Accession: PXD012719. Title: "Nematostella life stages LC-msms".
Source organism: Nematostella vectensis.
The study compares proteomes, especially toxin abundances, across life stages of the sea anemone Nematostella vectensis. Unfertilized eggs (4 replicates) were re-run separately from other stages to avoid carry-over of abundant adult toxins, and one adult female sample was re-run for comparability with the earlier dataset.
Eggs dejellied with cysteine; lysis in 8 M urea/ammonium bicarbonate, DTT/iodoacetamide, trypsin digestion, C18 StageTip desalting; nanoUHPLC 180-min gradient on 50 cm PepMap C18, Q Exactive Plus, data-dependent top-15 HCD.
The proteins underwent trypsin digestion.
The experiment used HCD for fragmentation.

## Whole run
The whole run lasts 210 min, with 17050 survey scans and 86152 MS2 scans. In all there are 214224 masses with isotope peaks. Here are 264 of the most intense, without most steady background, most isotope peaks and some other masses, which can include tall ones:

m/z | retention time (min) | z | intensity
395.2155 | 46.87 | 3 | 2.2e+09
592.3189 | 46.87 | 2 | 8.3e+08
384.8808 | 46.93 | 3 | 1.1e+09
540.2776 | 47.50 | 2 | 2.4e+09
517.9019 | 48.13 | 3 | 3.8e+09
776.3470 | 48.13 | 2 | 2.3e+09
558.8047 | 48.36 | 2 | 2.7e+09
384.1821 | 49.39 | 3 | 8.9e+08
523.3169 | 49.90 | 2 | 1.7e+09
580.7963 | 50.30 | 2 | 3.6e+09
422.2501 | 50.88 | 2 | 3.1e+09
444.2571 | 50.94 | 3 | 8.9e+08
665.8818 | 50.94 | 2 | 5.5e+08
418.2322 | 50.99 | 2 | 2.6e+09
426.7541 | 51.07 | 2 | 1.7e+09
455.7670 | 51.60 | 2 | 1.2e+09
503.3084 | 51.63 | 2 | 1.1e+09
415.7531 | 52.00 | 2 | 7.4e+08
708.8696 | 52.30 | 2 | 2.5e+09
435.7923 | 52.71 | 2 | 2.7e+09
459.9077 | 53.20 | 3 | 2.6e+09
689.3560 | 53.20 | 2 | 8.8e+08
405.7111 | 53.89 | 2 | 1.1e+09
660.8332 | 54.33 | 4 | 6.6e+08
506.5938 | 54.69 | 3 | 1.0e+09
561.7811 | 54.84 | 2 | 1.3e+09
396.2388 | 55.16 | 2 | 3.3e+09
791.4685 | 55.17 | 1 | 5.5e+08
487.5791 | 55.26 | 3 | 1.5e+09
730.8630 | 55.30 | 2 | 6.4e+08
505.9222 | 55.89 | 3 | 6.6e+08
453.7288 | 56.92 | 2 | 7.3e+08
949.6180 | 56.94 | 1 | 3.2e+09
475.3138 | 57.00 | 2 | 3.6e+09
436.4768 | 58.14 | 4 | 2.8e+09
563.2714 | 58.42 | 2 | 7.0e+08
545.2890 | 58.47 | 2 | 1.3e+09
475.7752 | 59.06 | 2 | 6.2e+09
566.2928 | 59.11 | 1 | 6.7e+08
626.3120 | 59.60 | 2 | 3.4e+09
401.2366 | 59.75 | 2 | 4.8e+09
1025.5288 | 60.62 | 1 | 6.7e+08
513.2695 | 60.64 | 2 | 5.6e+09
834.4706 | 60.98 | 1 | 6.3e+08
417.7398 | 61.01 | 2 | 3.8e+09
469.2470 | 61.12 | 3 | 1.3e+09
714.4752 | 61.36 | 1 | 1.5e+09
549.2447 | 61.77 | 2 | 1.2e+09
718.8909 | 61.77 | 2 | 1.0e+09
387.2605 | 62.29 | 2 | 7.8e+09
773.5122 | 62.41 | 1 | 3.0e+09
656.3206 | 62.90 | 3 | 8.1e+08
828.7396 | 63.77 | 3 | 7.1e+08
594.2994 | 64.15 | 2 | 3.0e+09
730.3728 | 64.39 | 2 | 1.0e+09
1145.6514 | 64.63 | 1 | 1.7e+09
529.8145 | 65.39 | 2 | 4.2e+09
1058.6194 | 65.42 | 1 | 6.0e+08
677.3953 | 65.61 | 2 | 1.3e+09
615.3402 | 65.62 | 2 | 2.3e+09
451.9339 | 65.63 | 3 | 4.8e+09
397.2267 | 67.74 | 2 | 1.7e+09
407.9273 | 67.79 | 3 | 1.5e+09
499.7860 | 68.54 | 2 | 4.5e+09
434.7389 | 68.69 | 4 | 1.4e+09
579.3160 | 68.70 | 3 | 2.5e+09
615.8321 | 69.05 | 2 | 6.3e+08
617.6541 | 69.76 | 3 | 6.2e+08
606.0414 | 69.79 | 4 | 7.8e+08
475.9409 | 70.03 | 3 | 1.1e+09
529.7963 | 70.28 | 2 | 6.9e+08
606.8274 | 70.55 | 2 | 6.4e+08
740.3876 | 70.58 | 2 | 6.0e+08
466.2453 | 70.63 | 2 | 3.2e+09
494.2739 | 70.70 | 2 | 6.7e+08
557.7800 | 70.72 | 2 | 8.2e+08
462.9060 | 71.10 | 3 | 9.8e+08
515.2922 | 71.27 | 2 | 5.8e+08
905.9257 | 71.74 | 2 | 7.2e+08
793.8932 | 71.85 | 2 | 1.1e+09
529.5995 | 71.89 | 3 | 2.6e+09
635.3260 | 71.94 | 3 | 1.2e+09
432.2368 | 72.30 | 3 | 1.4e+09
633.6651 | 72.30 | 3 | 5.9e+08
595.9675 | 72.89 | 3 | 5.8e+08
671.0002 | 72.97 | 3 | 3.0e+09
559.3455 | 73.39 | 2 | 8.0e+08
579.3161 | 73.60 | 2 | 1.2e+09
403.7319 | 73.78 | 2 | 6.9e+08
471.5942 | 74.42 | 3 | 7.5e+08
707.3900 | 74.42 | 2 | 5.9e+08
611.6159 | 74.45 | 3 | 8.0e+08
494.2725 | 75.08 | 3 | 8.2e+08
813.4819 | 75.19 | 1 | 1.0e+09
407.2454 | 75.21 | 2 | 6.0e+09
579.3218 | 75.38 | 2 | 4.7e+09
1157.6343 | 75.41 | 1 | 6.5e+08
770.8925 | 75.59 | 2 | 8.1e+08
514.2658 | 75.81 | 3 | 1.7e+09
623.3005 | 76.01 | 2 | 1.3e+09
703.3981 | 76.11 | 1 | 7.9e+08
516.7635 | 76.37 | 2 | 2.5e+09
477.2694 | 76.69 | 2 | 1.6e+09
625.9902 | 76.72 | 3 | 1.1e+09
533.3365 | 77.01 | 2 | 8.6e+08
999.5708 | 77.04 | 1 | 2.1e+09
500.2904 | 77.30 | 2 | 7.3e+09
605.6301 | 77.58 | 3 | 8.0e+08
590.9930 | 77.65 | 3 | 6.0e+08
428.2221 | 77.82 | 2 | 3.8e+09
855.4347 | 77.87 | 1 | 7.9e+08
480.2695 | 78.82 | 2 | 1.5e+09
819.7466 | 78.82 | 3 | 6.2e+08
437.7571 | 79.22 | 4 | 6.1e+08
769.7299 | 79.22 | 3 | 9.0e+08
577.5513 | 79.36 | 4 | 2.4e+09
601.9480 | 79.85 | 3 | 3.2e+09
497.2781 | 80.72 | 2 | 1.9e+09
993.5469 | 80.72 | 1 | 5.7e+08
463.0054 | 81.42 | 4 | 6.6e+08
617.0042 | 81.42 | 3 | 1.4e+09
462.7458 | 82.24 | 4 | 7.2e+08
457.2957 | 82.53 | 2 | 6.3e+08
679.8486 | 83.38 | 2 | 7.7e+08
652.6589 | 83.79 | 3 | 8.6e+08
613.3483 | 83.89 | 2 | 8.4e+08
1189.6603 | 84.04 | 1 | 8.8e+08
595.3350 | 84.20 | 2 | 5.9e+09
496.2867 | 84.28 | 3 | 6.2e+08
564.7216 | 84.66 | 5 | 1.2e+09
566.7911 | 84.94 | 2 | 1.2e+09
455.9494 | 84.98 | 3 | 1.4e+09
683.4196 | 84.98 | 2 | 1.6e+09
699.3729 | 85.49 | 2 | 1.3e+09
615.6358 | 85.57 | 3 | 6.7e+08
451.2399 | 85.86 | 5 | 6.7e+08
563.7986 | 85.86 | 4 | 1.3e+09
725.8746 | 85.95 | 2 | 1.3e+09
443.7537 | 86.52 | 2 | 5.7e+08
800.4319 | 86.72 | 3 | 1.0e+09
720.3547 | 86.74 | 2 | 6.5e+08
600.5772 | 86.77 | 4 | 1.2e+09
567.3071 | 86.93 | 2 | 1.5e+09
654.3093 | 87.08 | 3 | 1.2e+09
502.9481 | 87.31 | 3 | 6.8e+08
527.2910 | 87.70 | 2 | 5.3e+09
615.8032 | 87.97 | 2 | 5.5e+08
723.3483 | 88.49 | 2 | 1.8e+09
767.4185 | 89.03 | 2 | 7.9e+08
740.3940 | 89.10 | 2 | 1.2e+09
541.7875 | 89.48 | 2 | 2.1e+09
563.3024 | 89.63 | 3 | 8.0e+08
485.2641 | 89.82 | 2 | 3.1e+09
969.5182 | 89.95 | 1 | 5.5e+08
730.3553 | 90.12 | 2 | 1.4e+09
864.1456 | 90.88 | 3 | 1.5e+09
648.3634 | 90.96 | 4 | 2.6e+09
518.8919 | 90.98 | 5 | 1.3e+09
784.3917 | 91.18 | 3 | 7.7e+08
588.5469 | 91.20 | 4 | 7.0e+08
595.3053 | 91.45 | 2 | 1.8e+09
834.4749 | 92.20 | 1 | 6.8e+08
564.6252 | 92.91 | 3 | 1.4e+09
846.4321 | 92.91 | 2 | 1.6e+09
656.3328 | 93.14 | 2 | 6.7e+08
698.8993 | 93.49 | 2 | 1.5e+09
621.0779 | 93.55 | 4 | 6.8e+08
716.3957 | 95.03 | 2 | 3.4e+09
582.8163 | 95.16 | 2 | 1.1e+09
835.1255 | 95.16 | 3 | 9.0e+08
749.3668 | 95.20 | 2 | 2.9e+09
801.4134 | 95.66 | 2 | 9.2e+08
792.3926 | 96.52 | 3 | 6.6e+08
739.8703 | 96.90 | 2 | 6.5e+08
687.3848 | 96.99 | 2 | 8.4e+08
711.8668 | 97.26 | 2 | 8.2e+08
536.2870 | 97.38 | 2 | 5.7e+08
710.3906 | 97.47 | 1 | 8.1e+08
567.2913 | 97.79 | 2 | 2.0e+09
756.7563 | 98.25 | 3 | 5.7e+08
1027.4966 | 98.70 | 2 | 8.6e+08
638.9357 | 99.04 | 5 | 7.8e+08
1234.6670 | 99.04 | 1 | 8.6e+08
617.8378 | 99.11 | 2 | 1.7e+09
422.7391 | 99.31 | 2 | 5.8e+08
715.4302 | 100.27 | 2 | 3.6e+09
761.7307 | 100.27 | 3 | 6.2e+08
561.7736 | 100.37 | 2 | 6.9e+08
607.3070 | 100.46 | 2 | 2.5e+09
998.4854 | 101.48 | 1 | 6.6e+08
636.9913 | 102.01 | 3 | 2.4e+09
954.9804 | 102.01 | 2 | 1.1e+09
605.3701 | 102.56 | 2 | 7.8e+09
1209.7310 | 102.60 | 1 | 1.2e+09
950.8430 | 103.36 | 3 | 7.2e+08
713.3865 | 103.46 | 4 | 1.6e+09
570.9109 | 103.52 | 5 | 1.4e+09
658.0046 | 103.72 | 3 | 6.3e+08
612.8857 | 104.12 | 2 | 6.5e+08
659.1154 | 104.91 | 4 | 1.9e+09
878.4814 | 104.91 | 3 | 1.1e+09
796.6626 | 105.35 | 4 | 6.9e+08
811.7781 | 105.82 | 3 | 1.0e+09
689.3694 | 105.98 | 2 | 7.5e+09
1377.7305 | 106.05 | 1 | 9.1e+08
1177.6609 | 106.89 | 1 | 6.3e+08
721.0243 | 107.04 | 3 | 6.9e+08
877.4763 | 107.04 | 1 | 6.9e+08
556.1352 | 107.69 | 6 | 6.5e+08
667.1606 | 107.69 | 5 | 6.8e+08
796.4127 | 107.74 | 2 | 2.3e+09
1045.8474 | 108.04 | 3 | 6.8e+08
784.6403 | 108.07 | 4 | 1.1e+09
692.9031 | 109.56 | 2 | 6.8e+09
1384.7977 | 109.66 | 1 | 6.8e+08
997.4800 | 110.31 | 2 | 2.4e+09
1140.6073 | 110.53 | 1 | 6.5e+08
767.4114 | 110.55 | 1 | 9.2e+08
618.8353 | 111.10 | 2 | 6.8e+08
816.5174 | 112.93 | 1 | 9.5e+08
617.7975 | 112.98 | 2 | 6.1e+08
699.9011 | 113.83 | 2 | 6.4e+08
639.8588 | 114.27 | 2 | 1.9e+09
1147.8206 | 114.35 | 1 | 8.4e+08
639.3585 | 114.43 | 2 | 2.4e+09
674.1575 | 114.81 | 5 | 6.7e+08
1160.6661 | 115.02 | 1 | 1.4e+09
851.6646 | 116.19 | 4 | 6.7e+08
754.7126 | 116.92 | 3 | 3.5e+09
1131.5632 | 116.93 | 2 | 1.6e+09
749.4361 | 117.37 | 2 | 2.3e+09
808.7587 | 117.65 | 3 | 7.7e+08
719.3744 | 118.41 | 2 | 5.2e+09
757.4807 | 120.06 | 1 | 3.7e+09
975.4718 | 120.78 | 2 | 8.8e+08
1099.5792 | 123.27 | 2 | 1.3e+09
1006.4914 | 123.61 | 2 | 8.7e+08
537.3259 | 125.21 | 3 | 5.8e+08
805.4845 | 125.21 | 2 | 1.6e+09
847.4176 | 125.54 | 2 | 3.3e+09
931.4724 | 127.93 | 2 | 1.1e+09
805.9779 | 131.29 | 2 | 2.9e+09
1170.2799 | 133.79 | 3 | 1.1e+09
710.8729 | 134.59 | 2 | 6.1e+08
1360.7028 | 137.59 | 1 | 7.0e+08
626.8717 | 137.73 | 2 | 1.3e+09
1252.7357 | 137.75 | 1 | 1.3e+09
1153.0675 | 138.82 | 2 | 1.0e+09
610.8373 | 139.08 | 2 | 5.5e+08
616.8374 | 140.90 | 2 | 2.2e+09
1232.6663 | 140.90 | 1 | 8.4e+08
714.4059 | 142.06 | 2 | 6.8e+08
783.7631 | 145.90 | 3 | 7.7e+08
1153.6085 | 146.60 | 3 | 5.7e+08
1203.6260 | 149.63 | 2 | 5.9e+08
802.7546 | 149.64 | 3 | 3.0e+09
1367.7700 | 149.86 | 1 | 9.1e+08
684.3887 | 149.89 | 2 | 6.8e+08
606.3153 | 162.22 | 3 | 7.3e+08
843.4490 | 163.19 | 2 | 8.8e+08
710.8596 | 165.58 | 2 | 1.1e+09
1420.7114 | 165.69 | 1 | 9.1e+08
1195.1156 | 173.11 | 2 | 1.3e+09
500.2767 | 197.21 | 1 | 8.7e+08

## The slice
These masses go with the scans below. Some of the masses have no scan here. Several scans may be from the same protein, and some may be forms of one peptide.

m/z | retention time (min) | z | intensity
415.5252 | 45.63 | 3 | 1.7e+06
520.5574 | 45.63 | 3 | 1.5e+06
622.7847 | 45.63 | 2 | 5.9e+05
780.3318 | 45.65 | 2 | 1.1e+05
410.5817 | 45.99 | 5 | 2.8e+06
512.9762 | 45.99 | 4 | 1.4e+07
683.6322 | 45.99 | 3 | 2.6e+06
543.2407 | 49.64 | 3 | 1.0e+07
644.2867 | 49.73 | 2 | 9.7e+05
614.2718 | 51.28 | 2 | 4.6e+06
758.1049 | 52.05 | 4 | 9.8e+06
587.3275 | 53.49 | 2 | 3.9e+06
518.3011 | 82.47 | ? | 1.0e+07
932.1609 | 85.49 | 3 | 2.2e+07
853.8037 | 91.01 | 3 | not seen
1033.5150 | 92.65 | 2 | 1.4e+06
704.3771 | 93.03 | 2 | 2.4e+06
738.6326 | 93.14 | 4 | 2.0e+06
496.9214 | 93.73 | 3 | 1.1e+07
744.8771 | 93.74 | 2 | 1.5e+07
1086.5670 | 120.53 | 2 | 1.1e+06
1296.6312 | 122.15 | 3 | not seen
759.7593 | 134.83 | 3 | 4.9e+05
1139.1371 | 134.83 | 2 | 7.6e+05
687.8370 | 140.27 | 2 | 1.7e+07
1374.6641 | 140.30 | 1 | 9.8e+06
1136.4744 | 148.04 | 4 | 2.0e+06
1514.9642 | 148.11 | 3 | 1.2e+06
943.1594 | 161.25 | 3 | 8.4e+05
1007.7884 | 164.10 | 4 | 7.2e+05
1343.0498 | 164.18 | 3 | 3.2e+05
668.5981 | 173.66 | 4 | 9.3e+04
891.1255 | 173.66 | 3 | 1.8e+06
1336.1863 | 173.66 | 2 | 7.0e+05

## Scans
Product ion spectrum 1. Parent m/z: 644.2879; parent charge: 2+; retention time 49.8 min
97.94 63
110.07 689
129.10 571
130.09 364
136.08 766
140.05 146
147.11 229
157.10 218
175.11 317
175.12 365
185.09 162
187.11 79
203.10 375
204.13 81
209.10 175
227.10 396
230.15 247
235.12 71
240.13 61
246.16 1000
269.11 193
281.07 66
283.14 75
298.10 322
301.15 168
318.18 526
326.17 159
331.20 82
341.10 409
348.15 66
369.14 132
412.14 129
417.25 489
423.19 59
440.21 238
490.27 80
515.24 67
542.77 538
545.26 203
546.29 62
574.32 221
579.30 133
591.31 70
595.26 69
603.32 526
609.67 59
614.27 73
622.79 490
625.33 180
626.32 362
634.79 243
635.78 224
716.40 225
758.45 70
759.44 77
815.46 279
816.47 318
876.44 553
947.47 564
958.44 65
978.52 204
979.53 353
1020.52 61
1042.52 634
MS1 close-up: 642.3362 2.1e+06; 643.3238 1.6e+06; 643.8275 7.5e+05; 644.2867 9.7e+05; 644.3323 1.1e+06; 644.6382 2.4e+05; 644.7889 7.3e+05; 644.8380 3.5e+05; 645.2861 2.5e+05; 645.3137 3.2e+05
Ion assignments: 110.07 Imm-H, 175.12 y1, 341.10 b2, 369.14 int HAC(+57.02), 412.14 b3, 542.77 y10++, 603.32 y6, 635.78 p-NH3++, 716.40 y7, 876.44 y8, 947.47 y9
Peptide: (+43.01)-C(+57.02)HAC(+57.02)IGGTNVR
Probability: 90%
Competing matches: none

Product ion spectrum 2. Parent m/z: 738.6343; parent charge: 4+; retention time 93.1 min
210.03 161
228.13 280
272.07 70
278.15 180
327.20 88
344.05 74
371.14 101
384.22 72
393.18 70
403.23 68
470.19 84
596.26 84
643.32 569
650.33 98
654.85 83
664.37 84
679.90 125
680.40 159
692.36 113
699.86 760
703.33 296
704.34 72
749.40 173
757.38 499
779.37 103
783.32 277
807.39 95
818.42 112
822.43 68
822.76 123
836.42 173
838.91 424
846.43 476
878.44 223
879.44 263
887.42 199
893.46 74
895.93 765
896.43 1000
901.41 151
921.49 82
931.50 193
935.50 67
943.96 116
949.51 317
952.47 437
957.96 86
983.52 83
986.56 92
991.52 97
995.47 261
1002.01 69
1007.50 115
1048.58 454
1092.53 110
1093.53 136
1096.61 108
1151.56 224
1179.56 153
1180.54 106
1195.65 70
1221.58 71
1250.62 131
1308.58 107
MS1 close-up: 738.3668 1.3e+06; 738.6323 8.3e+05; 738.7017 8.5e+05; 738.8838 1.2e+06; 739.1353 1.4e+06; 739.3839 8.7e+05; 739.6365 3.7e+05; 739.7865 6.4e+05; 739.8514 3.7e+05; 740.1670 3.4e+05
Ion assignments: 228.13 int QV, 327.20 int VIN, 643.32 y10++, 650.33 b6, 699.86 y11++, 749.40 b7, 757.38 y12++, 818.42 b8-H2O, 836.42 b8, 838.91 y13++, 887.42 y14-NH3++, 895.93 y14++, 896.43 y14++ isotope, 931.50 b9-H2O, 943.96 y15-NH3++, 949.51 b9, 952.47 y15++, 1002.01 y16++, 1048.58 b10
Peptide: GIDVHQVSLVINYDLPSNRENYIHR
Probability: 90%
Competing matches: none

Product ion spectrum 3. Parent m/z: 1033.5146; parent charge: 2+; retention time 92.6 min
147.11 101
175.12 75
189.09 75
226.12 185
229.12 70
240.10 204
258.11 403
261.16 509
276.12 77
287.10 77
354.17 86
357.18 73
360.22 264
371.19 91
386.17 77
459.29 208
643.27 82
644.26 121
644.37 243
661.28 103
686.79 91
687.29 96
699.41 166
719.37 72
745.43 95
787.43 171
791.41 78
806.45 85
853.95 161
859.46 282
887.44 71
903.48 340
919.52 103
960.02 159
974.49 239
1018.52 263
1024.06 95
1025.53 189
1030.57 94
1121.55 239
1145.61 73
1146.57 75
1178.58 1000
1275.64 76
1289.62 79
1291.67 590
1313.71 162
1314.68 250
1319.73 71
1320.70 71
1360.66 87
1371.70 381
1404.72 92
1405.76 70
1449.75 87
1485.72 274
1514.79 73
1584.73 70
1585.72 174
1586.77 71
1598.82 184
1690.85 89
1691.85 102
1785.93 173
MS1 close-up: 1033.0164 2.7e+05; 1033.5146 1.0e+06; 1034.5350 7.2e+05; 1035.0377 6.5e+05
Ion assignments: 147.11 y1, 189.09 b2, 229.12 int DI, 258.11 b3-H2O, 261.16 y2, 276.12 b3, 287.10 int GND, 357.18 b4-H2O, 360.22 y3, 386.17 int VGND, 459.29 y4, 643.27 b7-H2O, 644.26 b7-NH3, 644.37 y6, 661.28 b7, 745.43 y7, 859.46 y8, 887.44 b9, 974.49 y9, 1121.55 y10, 1178.58 y11, 1291.67 y12, 1404.72 y13, 1690.85 y16, 1691.85 y16 isotope
Peptide: TSSVGNDILGFDNTGQVVNK as its M+1 isotope
Probability: 99%
Competing matches: none

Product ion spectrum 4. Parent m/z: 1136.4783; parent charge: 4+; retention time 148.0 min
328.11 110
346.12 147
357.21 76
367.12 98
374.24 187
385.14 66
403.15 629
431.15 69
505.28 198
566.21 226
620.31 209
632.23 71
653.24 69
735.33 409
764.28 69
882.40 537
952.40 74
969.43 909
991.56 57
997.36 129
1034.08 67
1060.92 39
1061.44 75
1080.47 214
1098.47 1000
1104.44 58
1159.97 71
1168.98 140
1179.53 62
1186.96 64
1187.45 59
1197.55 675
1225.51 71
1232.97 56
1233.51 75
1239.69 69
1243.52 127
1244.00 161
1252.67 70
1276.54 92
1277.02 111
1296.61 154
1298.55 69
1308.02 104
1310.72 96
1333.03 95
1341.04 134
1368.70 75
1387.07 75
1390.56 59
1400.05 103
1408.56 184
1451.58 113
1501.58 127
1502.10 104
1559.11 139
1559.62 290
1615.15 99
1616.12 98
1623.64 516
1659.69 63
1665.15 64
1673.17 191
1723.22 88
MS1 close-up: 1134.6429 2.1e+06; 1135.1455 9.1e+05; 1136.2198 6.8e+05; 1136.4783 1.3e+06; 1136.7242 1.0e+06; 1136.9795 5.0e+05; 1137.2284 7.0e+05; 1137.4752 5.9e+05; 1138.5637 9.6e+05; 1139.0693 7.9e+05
Ion assignments: no assignments
Peptide: none found

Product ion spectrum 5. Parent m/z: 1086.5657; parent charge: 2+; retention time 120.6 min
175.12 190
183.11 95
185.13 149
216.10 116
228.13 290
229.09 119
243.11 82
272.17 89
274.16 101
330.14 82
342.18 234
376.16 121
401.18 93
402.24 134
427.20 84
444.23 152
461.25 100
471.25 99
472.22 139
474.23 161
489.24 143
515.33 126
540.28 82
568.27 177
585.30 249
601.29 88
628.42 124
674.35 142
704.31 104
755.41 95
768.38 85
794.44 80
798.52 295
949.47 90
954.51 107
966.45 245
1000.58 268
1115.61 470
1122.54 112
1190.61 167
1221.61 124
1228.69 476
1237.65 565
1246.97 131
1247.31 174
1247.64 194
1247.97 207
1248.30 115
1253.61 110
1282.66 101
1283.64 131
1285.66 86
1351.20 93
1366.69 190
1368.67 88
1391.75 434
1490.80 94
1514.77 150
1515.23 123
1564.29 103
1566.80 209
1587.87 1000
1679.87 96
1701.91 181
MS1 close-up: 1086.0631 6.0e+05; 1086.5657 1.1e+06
Ion assignments: 474.23 b5-H2O, 674.35 b7-H2O, 768.38 y6, 1253.61 y10, 1366.69 y11, 1566.80 y13, 1679.87 y14
Peptide: TATFAISILQEIDTNYKDK as its M+1 isotope
Probability: 75%
Competing matches: another sequence or form (prob. 25%)

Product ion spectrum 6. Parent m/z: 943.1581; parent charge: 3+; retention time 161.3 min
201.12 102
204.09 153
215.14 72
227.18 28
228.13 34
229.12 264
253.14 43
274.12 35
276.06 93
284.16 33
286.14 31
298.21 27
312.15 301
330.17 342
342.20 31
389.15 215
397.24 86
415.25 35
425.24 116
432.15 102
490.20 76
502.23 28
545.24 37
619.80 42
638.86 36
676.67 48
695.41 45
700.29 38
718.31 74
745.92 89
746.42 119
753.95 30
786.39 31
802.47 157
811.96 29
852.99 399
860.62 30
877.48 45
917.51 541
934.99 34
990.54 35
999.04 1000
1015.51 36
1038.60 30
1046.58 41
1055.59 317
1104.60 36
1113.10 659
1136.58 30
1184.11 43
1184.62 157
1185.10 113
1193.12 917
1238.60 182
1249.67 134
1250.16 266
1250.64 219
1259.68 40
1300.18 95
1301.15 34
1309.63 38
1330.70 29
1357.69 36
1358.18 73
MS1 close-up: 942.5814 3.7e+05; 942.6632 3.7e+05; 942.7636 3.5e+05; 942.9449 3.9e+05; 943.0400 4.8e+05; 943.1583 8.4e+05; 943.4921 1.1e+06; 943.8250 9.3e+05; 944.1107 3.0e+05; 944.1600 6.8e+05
Ion assignments: 201.12 a2, 215.14 int TL, 229.12 b2, 274.12 int LC(+57.02), 276.06 int C(+57.02)D, 312.15 b3-H2O, 330.17 b3, 389.15 int LC(+57.02)D, 425.24 b4-H2O, 490.20 int DTLC(+57.02), 502.23 int LC(+57.02)DL, 638.86 y11++, 695.41 y12++, 718.31 b6, 745.92 y13++, 746.42 y13++ isotope, 802.47 y14++, 852.99 y15++, 917.51 y16++, 999.04 y17++, 1046.58 y18-H2O++, 1055.59 y18++, 1113.10 y19++, 1184.11 y20-H2O++, 1193.12 y20++, 1259.68 y11-NH3, 1300.18 y22++, 1357.69 y23++, 1358.18 y23++ isotope
Peptide: LDTLC(+57.02)DLYETLTITQAVIFANTRR
Probability: 99%
Competing matches: none

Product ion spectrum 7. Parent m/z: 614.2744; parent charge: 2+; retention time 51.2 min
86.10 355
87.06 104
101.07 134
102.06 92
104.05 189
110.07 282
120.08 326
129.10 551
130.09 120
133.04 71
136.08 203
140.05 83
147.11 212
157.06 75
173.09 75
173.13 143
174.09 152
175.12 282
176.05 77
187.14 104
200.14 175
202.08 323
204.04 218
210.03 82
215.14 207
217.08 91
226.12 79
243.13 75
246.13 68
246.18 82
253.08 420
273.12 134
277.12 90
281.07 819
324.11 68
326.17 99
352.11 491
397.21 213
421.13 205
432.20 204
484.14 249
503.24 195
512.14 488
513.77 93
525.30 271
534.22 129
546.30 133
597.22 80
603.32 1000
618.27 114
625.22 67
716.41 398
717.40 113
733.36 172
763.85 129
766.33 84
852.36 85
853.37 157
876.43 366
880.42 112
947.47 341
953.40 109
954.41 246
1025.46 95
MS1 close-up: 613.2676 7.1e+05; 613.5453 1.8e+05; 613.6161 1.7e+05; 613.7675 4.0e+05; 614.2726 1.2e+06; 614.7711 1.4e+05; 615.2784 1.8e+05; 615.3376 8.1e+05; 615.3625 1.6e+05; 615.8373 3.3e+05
Against scan 1, this peptide measures about 60.03 Da lighter. The peaks in common include that scan's y1, y6, y7, y8 and y9. Moved by the same mass: that scan's b2 to 281.07, b3 to 352.11.
Ion assignments: 86.10 Imm-L/I, 87.06 Imm-N, 110.07 Imm-H, 133.04 Imm-C(cam), 175.12 y1, 253.08 a2, 273.12 int GTN, 281.07 b2, 324.11 a3, 352.11 b3, 484.14 a4, 512.14 b4, 546.30 y5, 597.22 a5, 603.32 y6, 625.22 b5, 716.41 y7, 876.43 y8, 947.47 y9
Peptide: C(+39.99)HAC(+57.02)IGGTNVR
Probability: 75%
Competing matches: another sequence or form (prob. 25%)

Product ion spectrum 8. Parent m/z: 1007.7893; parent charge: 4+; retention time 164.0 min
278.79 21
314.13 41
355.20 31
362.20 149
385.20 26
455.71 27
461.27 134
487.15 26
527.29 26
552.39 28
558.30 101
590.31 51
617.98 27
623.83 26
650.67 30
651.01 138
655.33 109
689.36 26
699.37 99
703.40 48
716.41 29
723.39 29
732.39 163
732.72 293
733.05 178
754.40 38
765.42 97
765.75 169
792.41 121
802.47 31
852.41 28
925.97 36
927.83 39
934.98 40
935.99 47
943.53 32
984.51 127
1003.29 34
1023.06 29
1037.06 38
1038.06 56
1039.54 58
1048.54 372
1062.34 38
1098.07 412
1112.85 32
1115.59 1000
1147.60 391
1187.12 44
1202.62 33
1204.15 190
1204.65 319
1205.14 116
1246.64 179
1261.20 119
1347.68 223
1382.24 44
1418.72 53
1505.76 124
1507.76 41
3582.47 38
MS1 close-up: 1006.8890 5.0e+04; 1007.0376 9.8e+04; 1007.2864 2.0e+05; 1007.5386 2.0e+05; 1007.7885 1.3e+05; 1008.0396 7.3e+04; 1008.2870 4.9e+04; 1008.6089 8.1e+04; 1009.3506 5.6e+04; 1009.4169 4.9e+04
Ion assignments: 314.13 int PTD, 362.20 y3, 461.27 y4, 558.30 y10++, 590.31 y5, 623.83 y11++, 655.33 int PTDVLE, 689.36 b6, 699.37 b18+++, 703.40 y6, 732.39 b19+++, 732.72 b19+++ isotope, 765.42 b20+++, 765.75 b20+++ isotope, 792.41 b13++, 802.47 y7, 925.97 b16-H2O++, 934.98 b16++, 984.51 b17++, 1039.54 b18-H2O++, 1048.54 b18++, 1098.07 b19++, 1115.59 y10, 1147.60 b20++, 1204.15 b21++, 1204.65 b21++ isotope, 1246.64 y11, 1347.68 y12, 1418.72 y13, 1505.76 y14
Peptide: GFKDQIYDVFTRLPTSVQVVLLSATMPTDVLEVTNK as its M+3 isotope
Probability: 99%
Competing matches: none

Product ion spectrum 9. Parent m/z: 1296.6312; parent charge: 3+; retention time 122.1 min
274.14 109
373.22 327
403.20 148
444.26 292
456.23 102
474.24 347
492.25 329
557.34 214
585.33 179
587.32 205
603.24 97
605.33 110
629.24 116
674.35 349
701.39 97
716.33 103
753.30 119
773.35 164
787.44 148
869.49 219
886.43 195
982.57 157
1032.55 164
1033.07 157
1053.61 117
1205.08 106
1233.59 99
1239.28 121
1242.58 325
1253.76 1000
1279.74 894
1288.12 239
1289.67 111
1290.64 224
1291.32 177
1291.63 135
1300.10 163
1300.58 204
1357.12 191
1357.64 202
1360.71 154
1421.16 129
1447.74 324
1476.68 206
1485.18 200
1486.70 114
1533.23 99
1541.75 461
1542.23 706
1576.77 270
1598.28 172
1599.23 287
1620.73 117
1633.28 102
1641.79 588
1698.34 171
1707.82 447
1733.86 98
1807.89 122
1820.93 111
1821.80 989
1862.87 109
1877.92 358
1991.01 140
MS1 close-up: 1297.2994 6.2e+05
Ion assignments: 274.14 b3, 373.22 y3, 403.20 b4-H2O, 444.26 y4, 474.24 b5-H2O, 492.25 b5, 557.34 y5, 587.32 b6-H2O, 605.33 b6, 674.35 b7-H2O, 773.35 y13-H2O++, 787.44 b8-H2O, 1233.59 b22-H2O++, 1242.58 y21++, 1290.64 p-NH3+++, 1291.63 b23-NH3++, 1421.16 y24++, 1476.68 y25-NH3++, 1485.18 y25++, 1533.23 y26-NH3++, 1541.75 y26++, 1598.28 y27++, 1620.73 y14, 1633.28 y28-NH3++, 1641.79 y28++, 1698.34 y29++, 1733.86 y30++, 1862.87 y16
Peptide: TATFAISILQEIDTNYKDKNGC(+57.02)DC(+57.02)C(+57.02)QALVLAPTR as its M+1 isotope
Probability: 90%
Competing matches: none

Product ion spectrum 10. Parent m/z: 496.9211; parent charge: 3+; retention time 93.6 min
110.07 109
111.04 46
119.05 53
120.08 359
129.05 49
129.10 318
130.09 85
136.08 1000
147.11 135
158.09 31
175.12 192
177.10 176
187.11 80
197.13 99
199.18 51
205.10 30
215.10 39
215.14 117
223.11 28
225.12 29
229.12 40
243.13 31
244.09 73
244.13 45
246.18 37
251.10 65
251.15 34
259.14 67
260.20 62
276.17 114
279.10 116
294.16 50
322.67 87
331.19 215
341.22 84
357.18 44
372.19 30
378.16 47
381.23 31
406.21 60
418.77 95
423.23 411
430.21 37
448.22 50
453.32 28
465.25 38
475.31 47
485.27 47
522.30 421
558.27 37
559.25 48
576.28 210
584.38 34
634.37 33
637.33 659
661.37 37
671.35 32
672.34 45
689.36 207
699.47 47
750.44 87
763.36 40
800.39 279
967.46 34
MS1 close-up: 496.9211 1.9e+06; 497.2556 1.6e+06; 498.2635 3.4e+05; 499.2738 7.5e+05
Ion assignments: 120.08 Imm-F, 136.08 Imm-Y, 158.09 y1-NH3, 175.12 y1, 177.10 a2, 187.11 int DV-CO, 205.10 b2, 215.10 int DV, 244.09 int DQ, 244.13 int KD, 251.10 int YD-CO, 259.14 y2-NH3, 276.17 y2, 279.10 int YD, 357.18 int DQI, 372.19 int KDQ, 378.16 int YDV, 406.21 y3-NH3, 423.23 y3, 430.21 b4-H2O, 448.22 b4, 485.27 int KDQI, 522.30 y4, 558.27 b5-H2O, 559.25 b5-NH3, 576.28 b5, 637.33 y5, 661.37 a6, 671.35 b6-H2O, 672.34 b6-NH3, 689.36 b6, 800.39 y6, 967.46 b8
Peptide: GFKDQIYDVFTR
Probability: 99%
Competing matches: none

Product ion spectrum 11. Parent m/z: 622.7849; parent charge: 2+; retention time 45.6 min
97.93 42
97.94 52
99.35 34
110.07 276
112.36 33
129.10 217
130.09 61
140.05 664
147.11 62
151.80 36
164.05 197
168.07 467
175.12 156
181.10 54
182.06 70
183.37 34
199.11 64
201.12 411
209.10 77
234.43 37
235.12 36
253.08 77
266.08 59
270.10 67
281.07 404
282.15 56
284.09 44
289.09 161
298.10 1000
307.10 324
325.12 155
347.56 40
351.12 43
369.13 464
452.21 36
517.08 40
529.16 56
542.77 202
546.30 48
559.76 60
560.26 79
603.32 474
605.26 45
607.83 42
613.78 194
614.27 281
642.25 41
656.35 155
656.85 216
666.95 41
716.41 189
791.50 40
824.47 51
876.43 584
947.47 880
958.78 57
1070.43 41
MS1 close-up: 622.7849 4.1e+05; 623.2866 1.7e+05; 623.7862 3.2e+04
Relative to scan 1, the neutral mass is about 43.01 Da lighter. Shared peaks include scan 1's y1, y6, y7, y8, y9 and y10++. Shifted by that mass: that scan's b2 to 298.10, b3 to 369.13.
Ion assignments: 110.07 Imm-H, 175.12 y1, 209.10 int HA, 270.10 a2, 298.10 b2, 351.12 b3-H2O, 369.13 b3, 529.16 b4, 542.77 y10++, 546.30 y5, 603.32 y6, 613.78 p-H2O++, 614.27 p-NH3++, 642.25 b5, 716.41 y7, 876.43 y8, 947.47 y9
Peptide: C(+57.02)HAC(+57.02)IGGTNVR
Probability: 99%
Competing matches: none

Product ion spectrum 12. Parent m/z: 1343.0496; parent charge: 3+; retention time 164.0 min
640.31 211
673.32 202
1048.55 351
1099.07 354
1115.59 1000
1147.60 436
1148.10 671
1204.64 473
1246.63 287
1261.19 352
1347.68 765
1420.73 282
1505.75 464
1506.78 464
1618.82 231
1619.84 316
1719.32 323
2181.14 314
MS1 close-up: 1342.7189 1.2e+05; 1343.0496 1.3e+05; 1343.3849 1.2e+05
Ion assignments: 673.32 b6-NH3, 1115.59 y10, 1148.10 b20++, 1204.64 b21++, 1246.63 y11, 1261.19 b22++, 1347.68 y12, 1505.75 y14
Peptide: GFKDQ(+0.98)IYDVFTRLPTSVQVVLLSATMPTDVLEVTNK as its M+1 isotope
Probability: 35%
Competing matches: GFKDQIYDVFTRLPTSVQVVLLSATMPTDVLEVTNK as its M+2 isotope (prob. 15%); GFKDQIYDVFTRLPTSVQ(+0.98)VVLLSATMPTDVLEVTNK as its M+1 isotope (prob. 10%); another sequence or form (prob. 40%)
Deamidation and a 13C precursor both add about 1 Da.

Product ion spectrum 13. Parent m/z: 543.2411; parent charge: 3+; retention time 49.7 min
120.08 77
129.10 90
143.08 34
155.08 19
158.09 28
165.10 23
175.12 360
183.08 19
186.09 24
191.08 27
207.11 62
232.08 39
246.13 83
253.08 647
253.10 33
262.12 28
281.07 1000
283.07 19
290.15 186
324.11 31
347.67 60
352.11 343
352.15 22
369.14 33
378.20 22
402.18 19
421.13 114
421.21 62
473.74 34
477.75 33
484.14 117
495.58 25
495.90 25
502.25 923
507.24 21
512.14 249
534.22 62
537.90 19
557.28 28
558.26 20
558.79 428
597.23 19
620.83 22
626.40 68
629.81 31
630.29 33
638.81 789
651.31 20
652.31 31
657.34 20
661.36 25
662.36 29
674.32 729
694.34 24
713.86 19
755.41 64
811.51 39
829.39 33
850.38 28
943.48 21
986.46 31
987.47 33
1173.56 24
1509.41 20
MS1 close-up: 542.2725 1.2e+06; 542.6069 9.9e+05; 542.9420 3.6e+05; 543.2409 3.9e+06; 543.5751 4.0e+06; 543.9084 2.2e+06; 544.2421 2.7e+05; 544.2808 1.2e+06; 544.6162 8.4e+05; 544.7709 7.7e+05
Ion assignments: 158.09 y1-NH3, 175.12 y1, 232.08 int AC(+57.02), 253.08 a2, 281.07 b2, 290.15 y2, 324.11 a3, 352.11 b3, 369.14 int HAC(+57.02), 402.18 int AC(+57.02)IG, 473.74 y8++, 484.14 a4, 502.25 y9++, 512.14 b4, 557.28 y4-H2O, 558.26 y4-NH3, 558.79 y10++, 629.81 y11-H2O++, 630.29 y11-NH3++, 638.81 y11++, 674.32 y12++, 986.46 y9-NH3, 987.47 y9-NH3 isotope
Peptide: C(+39.99)HAC(+57.02)IGGTNVREDR
Probability: 75%
Competing matches: another sequence or form (prob. 25%)

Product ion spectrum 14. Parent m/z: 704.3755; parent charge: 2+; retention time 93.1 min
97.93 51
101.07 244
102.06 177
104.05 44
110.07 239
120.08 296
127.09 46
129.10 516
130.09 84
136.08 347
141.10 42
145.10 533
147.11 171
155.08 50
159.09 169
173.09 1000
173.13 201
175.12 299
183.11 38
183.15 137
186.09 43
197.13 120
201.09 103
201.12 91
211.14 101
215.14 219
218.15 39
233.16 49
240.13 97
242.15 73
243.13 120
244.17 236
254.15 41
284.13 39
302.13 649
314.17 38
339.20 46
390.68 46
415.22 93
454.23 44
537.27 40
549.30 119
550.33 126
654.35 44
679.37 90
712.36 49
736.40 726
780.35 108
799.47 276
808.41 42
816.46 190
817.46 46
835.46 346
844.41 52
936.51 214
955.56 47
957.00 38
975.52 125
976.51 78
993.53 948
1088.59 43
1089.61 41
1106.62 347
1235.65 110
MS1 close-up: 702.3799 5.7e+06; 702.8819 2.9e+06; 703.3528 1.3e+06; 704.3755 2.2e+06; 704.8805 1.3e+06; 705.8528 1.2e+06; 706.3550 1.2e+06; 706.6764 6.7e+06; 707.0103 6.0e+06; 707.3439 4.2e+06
Ion assignments: 102.06 Imm-E, 136.08 Imm-Y, 145.10 a2, 155.08 b2-H2O, 173.09 b2, 173.13 int TV-CO, 175.12 y1, 183.11 int TV-H2O, 201.09 int AE, 201.12 int TV, 215.14 int EL-CO, 243.13 int EL, 284.13 b3-H2O, 302.13 b3, 314.17 int AEL, 415.22 b4, 454.23 b5-H2O, 550.33 y4, 654.35 b7-H2O, 679.37 y5, 736.40 y6, 817.46 y7-H2O, 835.46 y7, 936.51 y8, 975.52 y9-H2O, 976.51 y9-NH3, 993.53 y9, 1106.62 y10, 1235.65 y11
Peptide: TAELGTVGEYLVR
Probability: 99%
Competing matches: none

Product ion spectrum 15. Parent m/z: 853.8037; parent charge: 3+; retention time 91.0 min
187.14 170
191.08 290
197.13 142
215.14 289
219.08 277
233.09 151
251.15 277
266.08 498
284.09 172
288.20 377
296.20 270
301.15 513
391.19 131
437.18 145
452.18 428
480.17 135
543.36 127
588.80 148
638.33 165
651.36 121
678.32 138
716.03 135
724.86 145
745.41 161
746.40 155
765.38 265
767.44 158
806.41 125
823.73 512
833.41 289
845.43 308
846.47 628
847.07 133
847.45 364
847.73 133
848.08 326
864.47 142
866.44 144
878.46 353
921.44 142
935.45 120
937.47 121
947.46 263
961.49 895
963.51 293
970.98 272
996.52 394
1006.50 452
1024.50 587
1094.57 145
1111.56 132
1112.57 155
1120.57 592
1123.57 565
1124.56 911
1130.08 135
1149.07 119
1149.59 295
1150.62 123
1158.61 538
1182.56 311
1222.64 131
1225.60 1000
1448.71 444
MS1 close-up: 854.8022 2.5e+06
Ion assignments: 296.20 int PVV, 391.19 y3, 765.38 y6, 866.44 y7, 937.47 y8, 961.49 y17++, 1006.50 y9-H2O, 1024.50 y9, 1123.57 y10, 1124.56 y10 isotope, 1158.61 y21++, 1222.64 y11
Peptide: KIPVVVQNKDDVVVSATNFISER as its M+2 isotope
Probability: 90%
Competing matches: none

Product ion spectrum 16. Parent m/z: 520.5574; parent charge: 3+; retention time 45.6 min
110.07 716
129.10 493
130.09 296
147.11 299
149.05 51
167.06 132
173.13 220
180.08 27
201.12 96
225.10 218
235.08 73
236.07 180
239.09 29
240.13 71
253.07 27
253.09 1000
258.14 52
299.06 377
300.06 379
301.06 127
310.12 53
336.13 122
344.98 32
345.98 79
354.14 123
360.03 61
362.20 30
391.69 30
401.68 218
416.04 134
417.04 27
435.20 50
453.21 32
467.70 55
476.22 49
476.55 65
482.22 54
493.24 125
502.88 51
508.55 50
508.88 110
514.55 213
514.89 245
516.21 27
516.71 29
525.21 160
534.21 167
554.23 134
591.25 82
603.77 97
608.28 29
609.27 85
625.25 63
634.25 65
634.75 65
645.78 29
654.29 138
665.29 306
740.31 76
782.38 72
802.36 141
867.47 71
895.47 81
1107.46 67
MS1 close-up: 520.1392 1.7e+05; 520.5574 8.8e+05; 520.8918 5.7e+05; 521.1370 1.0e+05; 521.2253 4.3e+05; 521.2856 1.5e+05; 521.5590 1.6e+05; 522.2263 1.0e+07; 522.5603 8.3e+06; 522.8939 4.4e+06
Ion assignments: 110.07 Imm-H, 129.10 y1-H2O, 130.09 y1-NH3, 147.11 y1, 173.13 int TV-CO, 201.12 int TV, 225.10 a2, 235.08 b2-H2O, 253.09 b2, 258.14 y2-NH3, 310.12 int HGD, 336.13 b3-H2O, 354.14 b3, 362.20 y3, 401.68 y7++, 435.20 b4-H2O, 453.21 b4, 467.70 b9-H2O++, 476.22 y4-NH3, 482.22 y13+++, 493.24 y4, 514.55 p-H2O+++, 514.89 p-NH3+++, 525.21 b10-H2O++, 534.21 b10++, 554.23 y10++, 603.77 y11++, 608.28 y5, 609.27 b6-H2O, 634.25 b12-H2O++, 634.75 b12-H2O++ isotope, 645.78 y12-NH3++, 654.29 y12++, 665.29 y6, 740.31 b7-H2O, 802.36 y7, 1107.46 y10
Peptide: DHTVSSMHGDMSQK
Probability: 99%
Competing matches: none

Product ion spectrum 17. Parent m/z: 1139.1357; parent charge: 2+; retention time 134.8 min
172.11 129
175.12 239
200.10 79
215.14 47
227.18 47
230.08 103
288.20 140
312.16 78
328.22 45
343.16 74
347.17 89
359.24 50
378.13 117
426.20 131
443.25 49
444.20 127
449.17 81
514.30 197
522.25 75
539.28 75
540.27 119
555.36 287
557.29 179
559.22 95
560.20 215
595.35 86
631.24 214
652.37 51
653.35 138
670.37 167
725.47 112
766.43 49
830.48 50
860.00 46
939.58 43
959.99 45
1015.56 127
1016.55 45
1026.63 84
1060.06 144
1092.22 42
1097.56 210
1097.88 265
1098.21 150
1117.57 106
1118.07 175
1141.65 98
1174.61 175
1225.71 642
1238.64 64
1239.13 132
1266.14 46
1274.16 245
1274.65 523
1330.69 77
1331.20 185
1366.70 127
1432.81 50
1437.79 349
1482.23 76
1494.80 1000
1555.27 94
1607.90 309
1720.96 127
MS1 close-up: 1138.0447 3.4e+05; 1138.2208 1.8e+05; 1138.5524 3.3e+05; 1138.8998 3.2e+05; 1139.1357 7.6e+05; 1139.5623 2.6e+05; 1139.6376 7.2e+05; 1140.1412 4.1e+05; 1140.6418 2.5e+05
Ion assignments: 175.12 y1, 215.14 int TL, 227.18 int LL, 230.08 int ND, 288.20 y2, 328.22 int TLL, 343.16 b3, 359.24 y3, 426.20 b4-H2O, 443.25 int DTLL, 444.20 b4, 539.28 b5-H2O, 540.27 b5-NH3, 555.36 y5, 557.29 b5, 652.37 b6-H2O, 653.35 b6-NH3, 670.37 b6, 766.43 b7-NH3, 830.48 y7, 1015.56 y9, 1016.55 y19-H2O++, 1225.71 y11, 1437.79 y13, 1494.80 y14, 1607.90 y15, 1720.96 y16
Peptide: LNDTLLLGPDPLGQFQPVAIR
Probability: 99%
Competing matches: none

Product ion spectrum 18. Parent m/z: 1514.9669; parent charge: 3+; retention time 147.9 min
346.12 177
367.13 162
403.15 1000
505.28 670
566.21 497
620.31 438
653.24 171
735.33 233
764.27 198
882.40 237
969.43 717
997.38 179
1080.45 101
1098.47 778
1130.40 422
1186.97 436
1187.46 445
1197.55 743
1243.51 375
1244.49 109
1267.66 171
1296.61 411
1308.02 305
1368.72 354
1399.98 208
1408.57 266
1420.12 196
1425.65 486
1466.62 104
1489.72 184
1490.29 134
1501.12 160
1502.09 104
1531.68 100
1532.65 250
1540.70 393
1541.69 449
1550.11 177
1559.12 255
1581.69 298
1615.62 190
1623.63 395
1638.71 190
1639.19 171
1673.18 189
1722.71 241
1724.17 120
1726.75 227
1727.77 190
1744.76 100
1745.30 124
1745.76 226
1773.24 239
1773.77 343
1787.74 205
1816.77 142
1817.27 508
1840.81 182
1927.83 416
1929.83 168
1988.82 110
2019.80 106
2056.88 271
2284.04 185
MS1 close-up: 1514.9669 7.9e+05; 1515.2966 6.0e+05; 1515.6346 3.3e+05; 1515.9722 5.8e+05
Ion assignments: no assignments
Peptide: none found

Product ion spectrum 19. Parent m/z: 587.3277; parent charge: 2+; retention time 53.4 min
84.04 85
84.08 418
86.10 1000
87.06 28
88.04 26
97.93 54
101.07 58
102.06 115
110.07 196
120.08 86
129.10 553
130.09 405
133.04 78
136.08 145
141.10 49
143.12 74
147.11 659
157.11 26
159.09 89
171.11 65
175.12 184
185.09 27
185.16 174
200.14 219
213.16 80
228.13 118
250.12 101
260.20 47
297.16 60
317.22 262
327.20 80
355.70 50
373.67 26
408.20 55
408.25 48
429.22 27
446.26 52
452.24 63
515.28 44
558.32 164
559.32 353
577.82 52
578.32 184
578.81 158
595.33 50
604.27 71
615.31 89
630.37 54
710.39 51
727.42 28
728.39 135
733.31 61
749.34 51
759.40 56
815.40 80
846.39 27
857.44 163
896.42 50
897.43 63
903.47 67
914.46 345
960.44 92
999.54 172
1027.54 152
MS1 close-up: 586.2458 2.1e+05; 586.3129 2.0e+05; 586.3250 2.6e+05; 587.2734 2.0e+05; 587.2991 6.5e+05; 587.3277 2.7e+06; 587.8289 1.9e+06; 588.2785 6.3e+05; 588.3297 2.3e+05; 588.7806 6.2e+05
Ion assignments: 84.04 Imm-E-H2O, 84.08 Imm-K-NH3, 86.10 Imm-L/I, 102.06 Imm-E, 129.10 y1-H2O, 130.09 y1-NH3, 143.12 int GI-CO, 147.11 y1, 171.11 int GI, 260.20 y2, 317.22 y3, 355.70 b6-H2O++, 429.22 b7++, 446.26 y4, 578.32 p-H2O++, 578.81 p-NH3++, 615.31 b5, 728.39 b6, 857.44 b7, 897.43 b8-NH3, 914.46 b8, 999.54 y9-H2O, 1027.54 b9
Peptide: REEVTLEGIK
Probability: 85%
Competing matches: RDELTLEGIK (prob. 10%)
The fragments do not clearly separate these candidates.

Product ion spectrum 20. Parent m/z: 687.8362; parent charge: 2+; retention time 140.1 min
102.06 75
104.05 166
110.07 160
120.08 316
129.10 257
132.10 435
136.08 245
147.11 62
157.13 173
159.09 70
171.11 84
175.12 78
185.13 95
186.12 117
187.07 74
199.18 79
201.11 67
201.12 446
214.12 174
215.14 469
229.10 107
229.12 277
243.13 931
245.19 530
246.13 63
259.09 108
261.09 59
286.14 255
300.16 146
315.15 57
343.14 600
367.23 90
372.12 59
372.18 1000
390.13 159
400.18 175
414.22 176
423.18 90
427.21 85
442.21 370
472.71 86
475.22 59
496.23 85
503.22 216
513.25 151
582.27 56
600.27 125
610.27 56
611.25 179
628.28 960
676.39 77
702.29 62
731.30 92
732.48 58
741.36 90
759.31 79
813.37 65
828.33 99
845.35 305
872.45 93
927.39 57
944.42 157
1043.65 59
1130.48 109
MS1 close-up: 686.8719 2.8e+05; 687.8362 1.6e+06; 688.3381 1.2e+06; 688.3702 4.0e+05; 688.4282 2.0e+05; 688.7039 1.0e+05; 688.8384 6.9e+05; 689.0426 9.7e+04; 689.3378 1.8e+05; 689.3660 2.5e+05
Ion assignments: 102.06 Imm-E, 104.05 Imm-M, 132.10 y1, 215.14 a2, 243.13 b2, 245.19 y2, 286.14 int VAD, 300.16 int ADL, 343.14 int PMN, 372.12 int EEM-H2O, 372.18 b3, 390.13 int EEM, 400.18 int NVAD, 442.21 int PMNV, 475.22 a4, 503.22 b4, 513.25 int PMNVA, 600.27 b5, 628.28 int PMNVAD, 828.33 b7-NH3, 845.35 b7, 872.45 y8, 927.39 b8-NH3, 944.42 b8, 1130.48 b10
Peptide: IEEMPMNVADLI
Probability: 99%
Competing matches: none

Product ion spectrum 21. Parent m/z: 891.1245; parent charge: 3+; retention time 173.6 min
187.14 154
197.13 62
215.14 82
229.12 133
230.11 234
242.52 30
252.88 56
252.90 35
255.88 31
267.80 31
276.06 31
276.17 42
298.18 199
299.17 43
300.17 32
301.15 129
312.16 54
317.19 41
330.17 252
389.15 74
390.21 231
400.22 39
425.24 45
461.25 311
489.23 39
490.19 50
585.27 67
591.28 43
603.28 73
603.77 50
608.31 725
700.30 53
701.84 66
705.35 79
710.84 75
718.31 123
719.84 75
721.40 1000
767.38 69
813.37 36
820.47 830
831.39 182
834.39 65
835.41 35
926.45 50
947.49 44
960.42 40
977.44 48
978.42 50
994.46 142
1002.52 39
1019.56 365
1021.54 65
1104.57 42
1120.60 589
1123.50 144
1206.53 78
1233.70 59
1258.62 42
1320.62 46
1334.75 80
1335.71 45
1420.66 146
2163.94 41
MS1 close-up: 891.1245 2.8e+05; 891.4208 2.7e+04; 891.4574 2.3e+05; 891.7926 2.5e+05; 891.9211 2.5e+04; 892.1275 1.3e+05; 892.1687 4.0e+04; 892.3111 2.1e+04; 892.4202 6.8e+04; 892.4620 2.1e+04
Compared with scan 6, this peptide measures about 156.10 Da lighter. The peaks in common include scan 6's b2, b3 and b6.
Ion assignments: 187.14 int TL-CO, 197.13 int TL-H2O, 215.14 int TL, 229.12 b2, 230.11 int TQ, 276.06 int C(+57.02)D, 276.17 y2, 301.15 int TQA, 312.16 b3-H2O, 330.17 b3, 389.15 int LC(+57.02)D, 390.21 y3, 400.22 int TQAV, 425.24 b4-H2O, 461.25 y4, 490.19 int DTLC(+57.02), 585.27 b5-H2O, 591.28 y5-NH3, 603.28 b5, 608.31 y5, 700.30 b6-H2O, 718.31 b6, 721.40 y6, 813.37 b7-H2O, 820.47 y7, 831.39 b7, 994.46 b8, 1002.52 y9-NH3, 1019.56 y9, 1120.60 y10, 1123.50 b9, 1206.53 b10-H2O, 1233.70 y11, 1334.75 y12, 1420.66 b12-H2O
Peptide: LDTLC(+57.02)DLYETLTITQAVIFANTR
Probability: 99%
Competing matches: none

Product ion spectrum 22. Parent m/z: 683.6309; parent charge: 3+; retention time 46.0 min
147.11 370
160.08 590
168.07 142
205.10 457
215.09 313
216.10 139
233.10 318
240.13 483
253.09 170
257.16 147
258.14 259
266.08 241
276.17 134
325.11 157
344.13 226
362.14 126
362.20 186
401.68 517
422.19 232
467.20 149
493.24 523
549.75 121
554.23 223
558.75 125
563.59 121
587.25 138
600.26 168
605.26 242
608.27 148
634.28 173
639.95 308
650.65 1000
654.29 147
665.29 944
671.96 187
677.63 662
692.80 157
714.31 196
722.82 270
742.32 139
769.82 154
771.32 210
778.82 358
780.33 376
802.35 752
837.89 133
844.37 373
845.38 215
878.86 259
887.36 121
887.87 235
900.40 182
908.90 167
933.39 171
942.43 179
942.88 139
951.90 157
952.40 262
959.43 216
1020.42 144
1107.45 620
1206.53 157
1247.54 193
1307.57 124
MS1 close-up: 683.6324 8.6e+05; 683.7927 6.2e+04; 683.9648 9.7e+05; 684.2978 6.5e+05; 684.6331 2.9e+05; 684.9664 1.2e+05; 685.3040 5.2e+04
Compared with scan 16, the neutral mass is about 489.22 Da heavier. Recurring here: scan 16's y4, y5, y6, y7, y7++, y10, y10++ and y12++. Shifted by that mass, divided by the ion's charge: that scan's b2 to 742.32 (b6 here), b4 to 942.43 (b8 here), b10++ to 778.82 (b14++ here).
Ion assignments: 147.11 y1, 205.10 a2, 215.09 b2-H2O, 216.10 int SQ, 233.10 b2, 253.09 int DH, 257.16 y2-H2O, 258.14 y2-NH3, 344.13 b3-H2O, 362.14 b3, 362.20 y3, 401.68 y7++, 422.19 b7++, 467.20 y8++, 493.24 y4, 549.75 b10-H2O++, 554.23 y10++, 558.75 b10++, 587.25 b5-H2O, 605.26 b5, 608.27 y5, 639.95 y17+++, 654.29 y12++, 665.29 y6, 677.63 p-H2O+++, 692.80 b12++, 714.31 y13-NH3++, 722.82 y13++, 742.32 b6, 769.82 b14-H2O++, 771.32 y14-H2O++, 778.82 b14++, 780.33 y14++, 802.35 y7, 878.86 b16-H2O++, 887.87 b16++, 900.40 y16-NH3++, 908.90 y16++, 933.39 y8, 942.43 b8, 942.88 b17-H2O++, 951.90 b17++, 952.40 b17++ isotope, 959.43 y17++, 1020.42 y9, 1107.45 y10, 1206.53 y11, 1247.54 b11, 1307.57 y12
Peptide: MTEKDHTVSSMHGDMSQK
Probability: 99%
Competing matches: none

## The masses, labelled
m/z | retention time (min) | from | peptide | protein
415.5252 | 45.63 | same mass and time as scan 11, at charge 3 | C(+57.02)HAC(+57.02)IGGTNVR | RNA helicase (A7RTJ5)
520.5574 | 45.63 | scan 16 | DHTVSSMHGDMSQK | RNA helicase (A7RTJ5)
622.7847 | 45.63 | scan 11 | C(+57.02)HAC(+57.02)IGGTNVR | RNA helicase (A7RTJ5)
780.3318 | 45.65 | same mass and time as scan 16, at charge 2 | DHTVSSMHGDMSQK | RNA helicase (A7RTJ5)
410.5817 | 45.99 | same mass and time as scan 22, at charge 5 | MTEKDHTVSSMHGDMSQK | RNA helicase (A7RTJ5)
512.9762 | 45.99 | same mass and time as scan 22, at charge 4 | MTEKDHTVSSMHGDMSQK | RNA helicase (A7RTJ5)
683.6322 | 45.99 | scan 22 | MTEKDHTVSSMHGDMSQK | RNA helicase (A7RTJ5)
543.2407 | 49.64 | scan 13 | C(+39.99)HAC(+57.02)IGGTNVREDR (uncertain) | RNA helicase (A7RTJ5), if the peptide is right
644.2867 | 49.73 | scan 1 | (+43.01)-C(+57.02)HAC(+57.02)IGGTNVR | RNA helicase (A7RTJ5)
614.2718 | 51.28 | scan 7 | C(+39.99)HAC(+57.02)IGGTNVR (uncertain) | RNA helicase (A7RTJ5), if the peptide is right
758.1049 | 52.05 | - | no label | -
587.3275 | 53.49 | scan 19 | REEVTLEGIK | RNA helicase (A7RTJ5)
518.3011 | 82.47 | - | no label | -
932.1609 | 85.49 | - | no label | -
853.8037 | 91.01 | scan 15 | KIPVVVQNKDDVVVSATNFISER as its M+2 isotope | GTP-binding protein 1 (A7SDY7)
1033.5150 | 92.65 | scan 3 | TSSVGNDILGFDNTGQVVNK as its M+1 isotope | GTP-binding protein 1 (A7SDY7)
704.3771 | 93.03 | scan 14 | TAELGTVGEYLVR | GTP-binding protein 1 (A7SDY7)
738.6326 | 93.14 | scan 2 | GIDVHQVSLVINYDLPSNRENYIHR | RNA helicase (A7RTJ5)
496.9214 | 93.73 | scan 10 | GFKDQIYDVFTR | RNA helicase (A7RTJ5)
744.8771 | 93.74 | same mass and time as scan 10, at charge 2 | GFKDQIYDVFTR | RNA helicase (A7RTJ5)
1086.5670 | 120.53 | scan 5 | TATFAISILQEIDTNYKDK as its M+1 isotope (uncertain) | RNA helicase (A7RTJ5), if the peptide is right
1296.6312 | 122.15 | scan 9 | TATFAISILQEIDTNYKDKNGC(+57.02)DC(+57.02)C(+57.02)QALVLAPTR as its M+1 isotope | RNA helicase (A7RTJ5)
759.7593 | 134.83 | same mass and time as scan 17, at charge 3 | LNDTLLLGPDPLGQFQPVAIR | GTP-binding protein 1 (A7SDY7)
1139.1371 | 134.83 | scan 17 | LNDTLLLGPDPLGQFQPVAIR | GTP-binding protein 1 (A7SDY7)
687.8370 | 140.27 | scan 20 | IEEMPMNVADLI | RNA helicase (A7RTJ5)
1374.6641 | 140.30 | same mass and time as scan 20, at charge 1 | IEEMPMNVADLI | RNA helicase (A7RTJ5)
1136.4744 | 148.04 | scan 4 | no label | -
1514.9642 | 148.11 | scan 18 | no label | -
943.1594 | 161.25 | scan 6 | LDTLC(+57.02)DLYETLTITQAVIFANTRR | RNA helicase (A7RTJ5)
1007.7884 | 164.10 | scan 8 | GFKDQIYDVFTRLPTSVQVVLLSATMPTDVLEVTNK as its M+3 isotope | RNA helicase (A7RTJ5)
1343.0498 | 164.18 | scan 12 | GFKDQ(+0.98)IYDVFTRLPTSVQVVLLSATMPTDVLEVTNK as its M+1 isotope (only a guess) | RNA helicase (A7RTJ5), if the peptide is right
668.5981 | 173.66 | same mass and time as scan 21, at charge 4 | LDTLC(+57.02)DLYETLTITQAVIFANTR | RNA helicase (A7RTJ5)
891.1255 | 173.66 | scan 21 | LDTLC(+57.02)DLYETLTITQAVIFANTR | RNA helicase (A7RTJ5)
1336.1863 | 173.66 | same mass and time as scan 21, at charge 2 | LDTLC(+57.02)DLYETLTITQAVIFANTR | RNA helicase (A7RTJ5)

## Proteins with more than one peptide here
- Scans 1, 2, 6, 8, 9, 10, 11, 16, 19, 20, 21 and 22: 11 peptides of RNA helicase (NEMVEDRAFT_v1g236625, A7RTJ5). These scans cover residues 84-117, 138-148, 197-232, 244-253, 266-289, 298-315, 341-365 and 401-412 of its 412 residues. Scans 5, 7, 12 and 13 may belong here too.
- Scans 3, 14, 15 and 17: 4 peptides of GTP-binding protein 1 (NEMVEDRAFT_v1g188687, A7SDY7). These scans cover residues 129-141, 199-218, 327-349 and 414-434 of its 604 residues.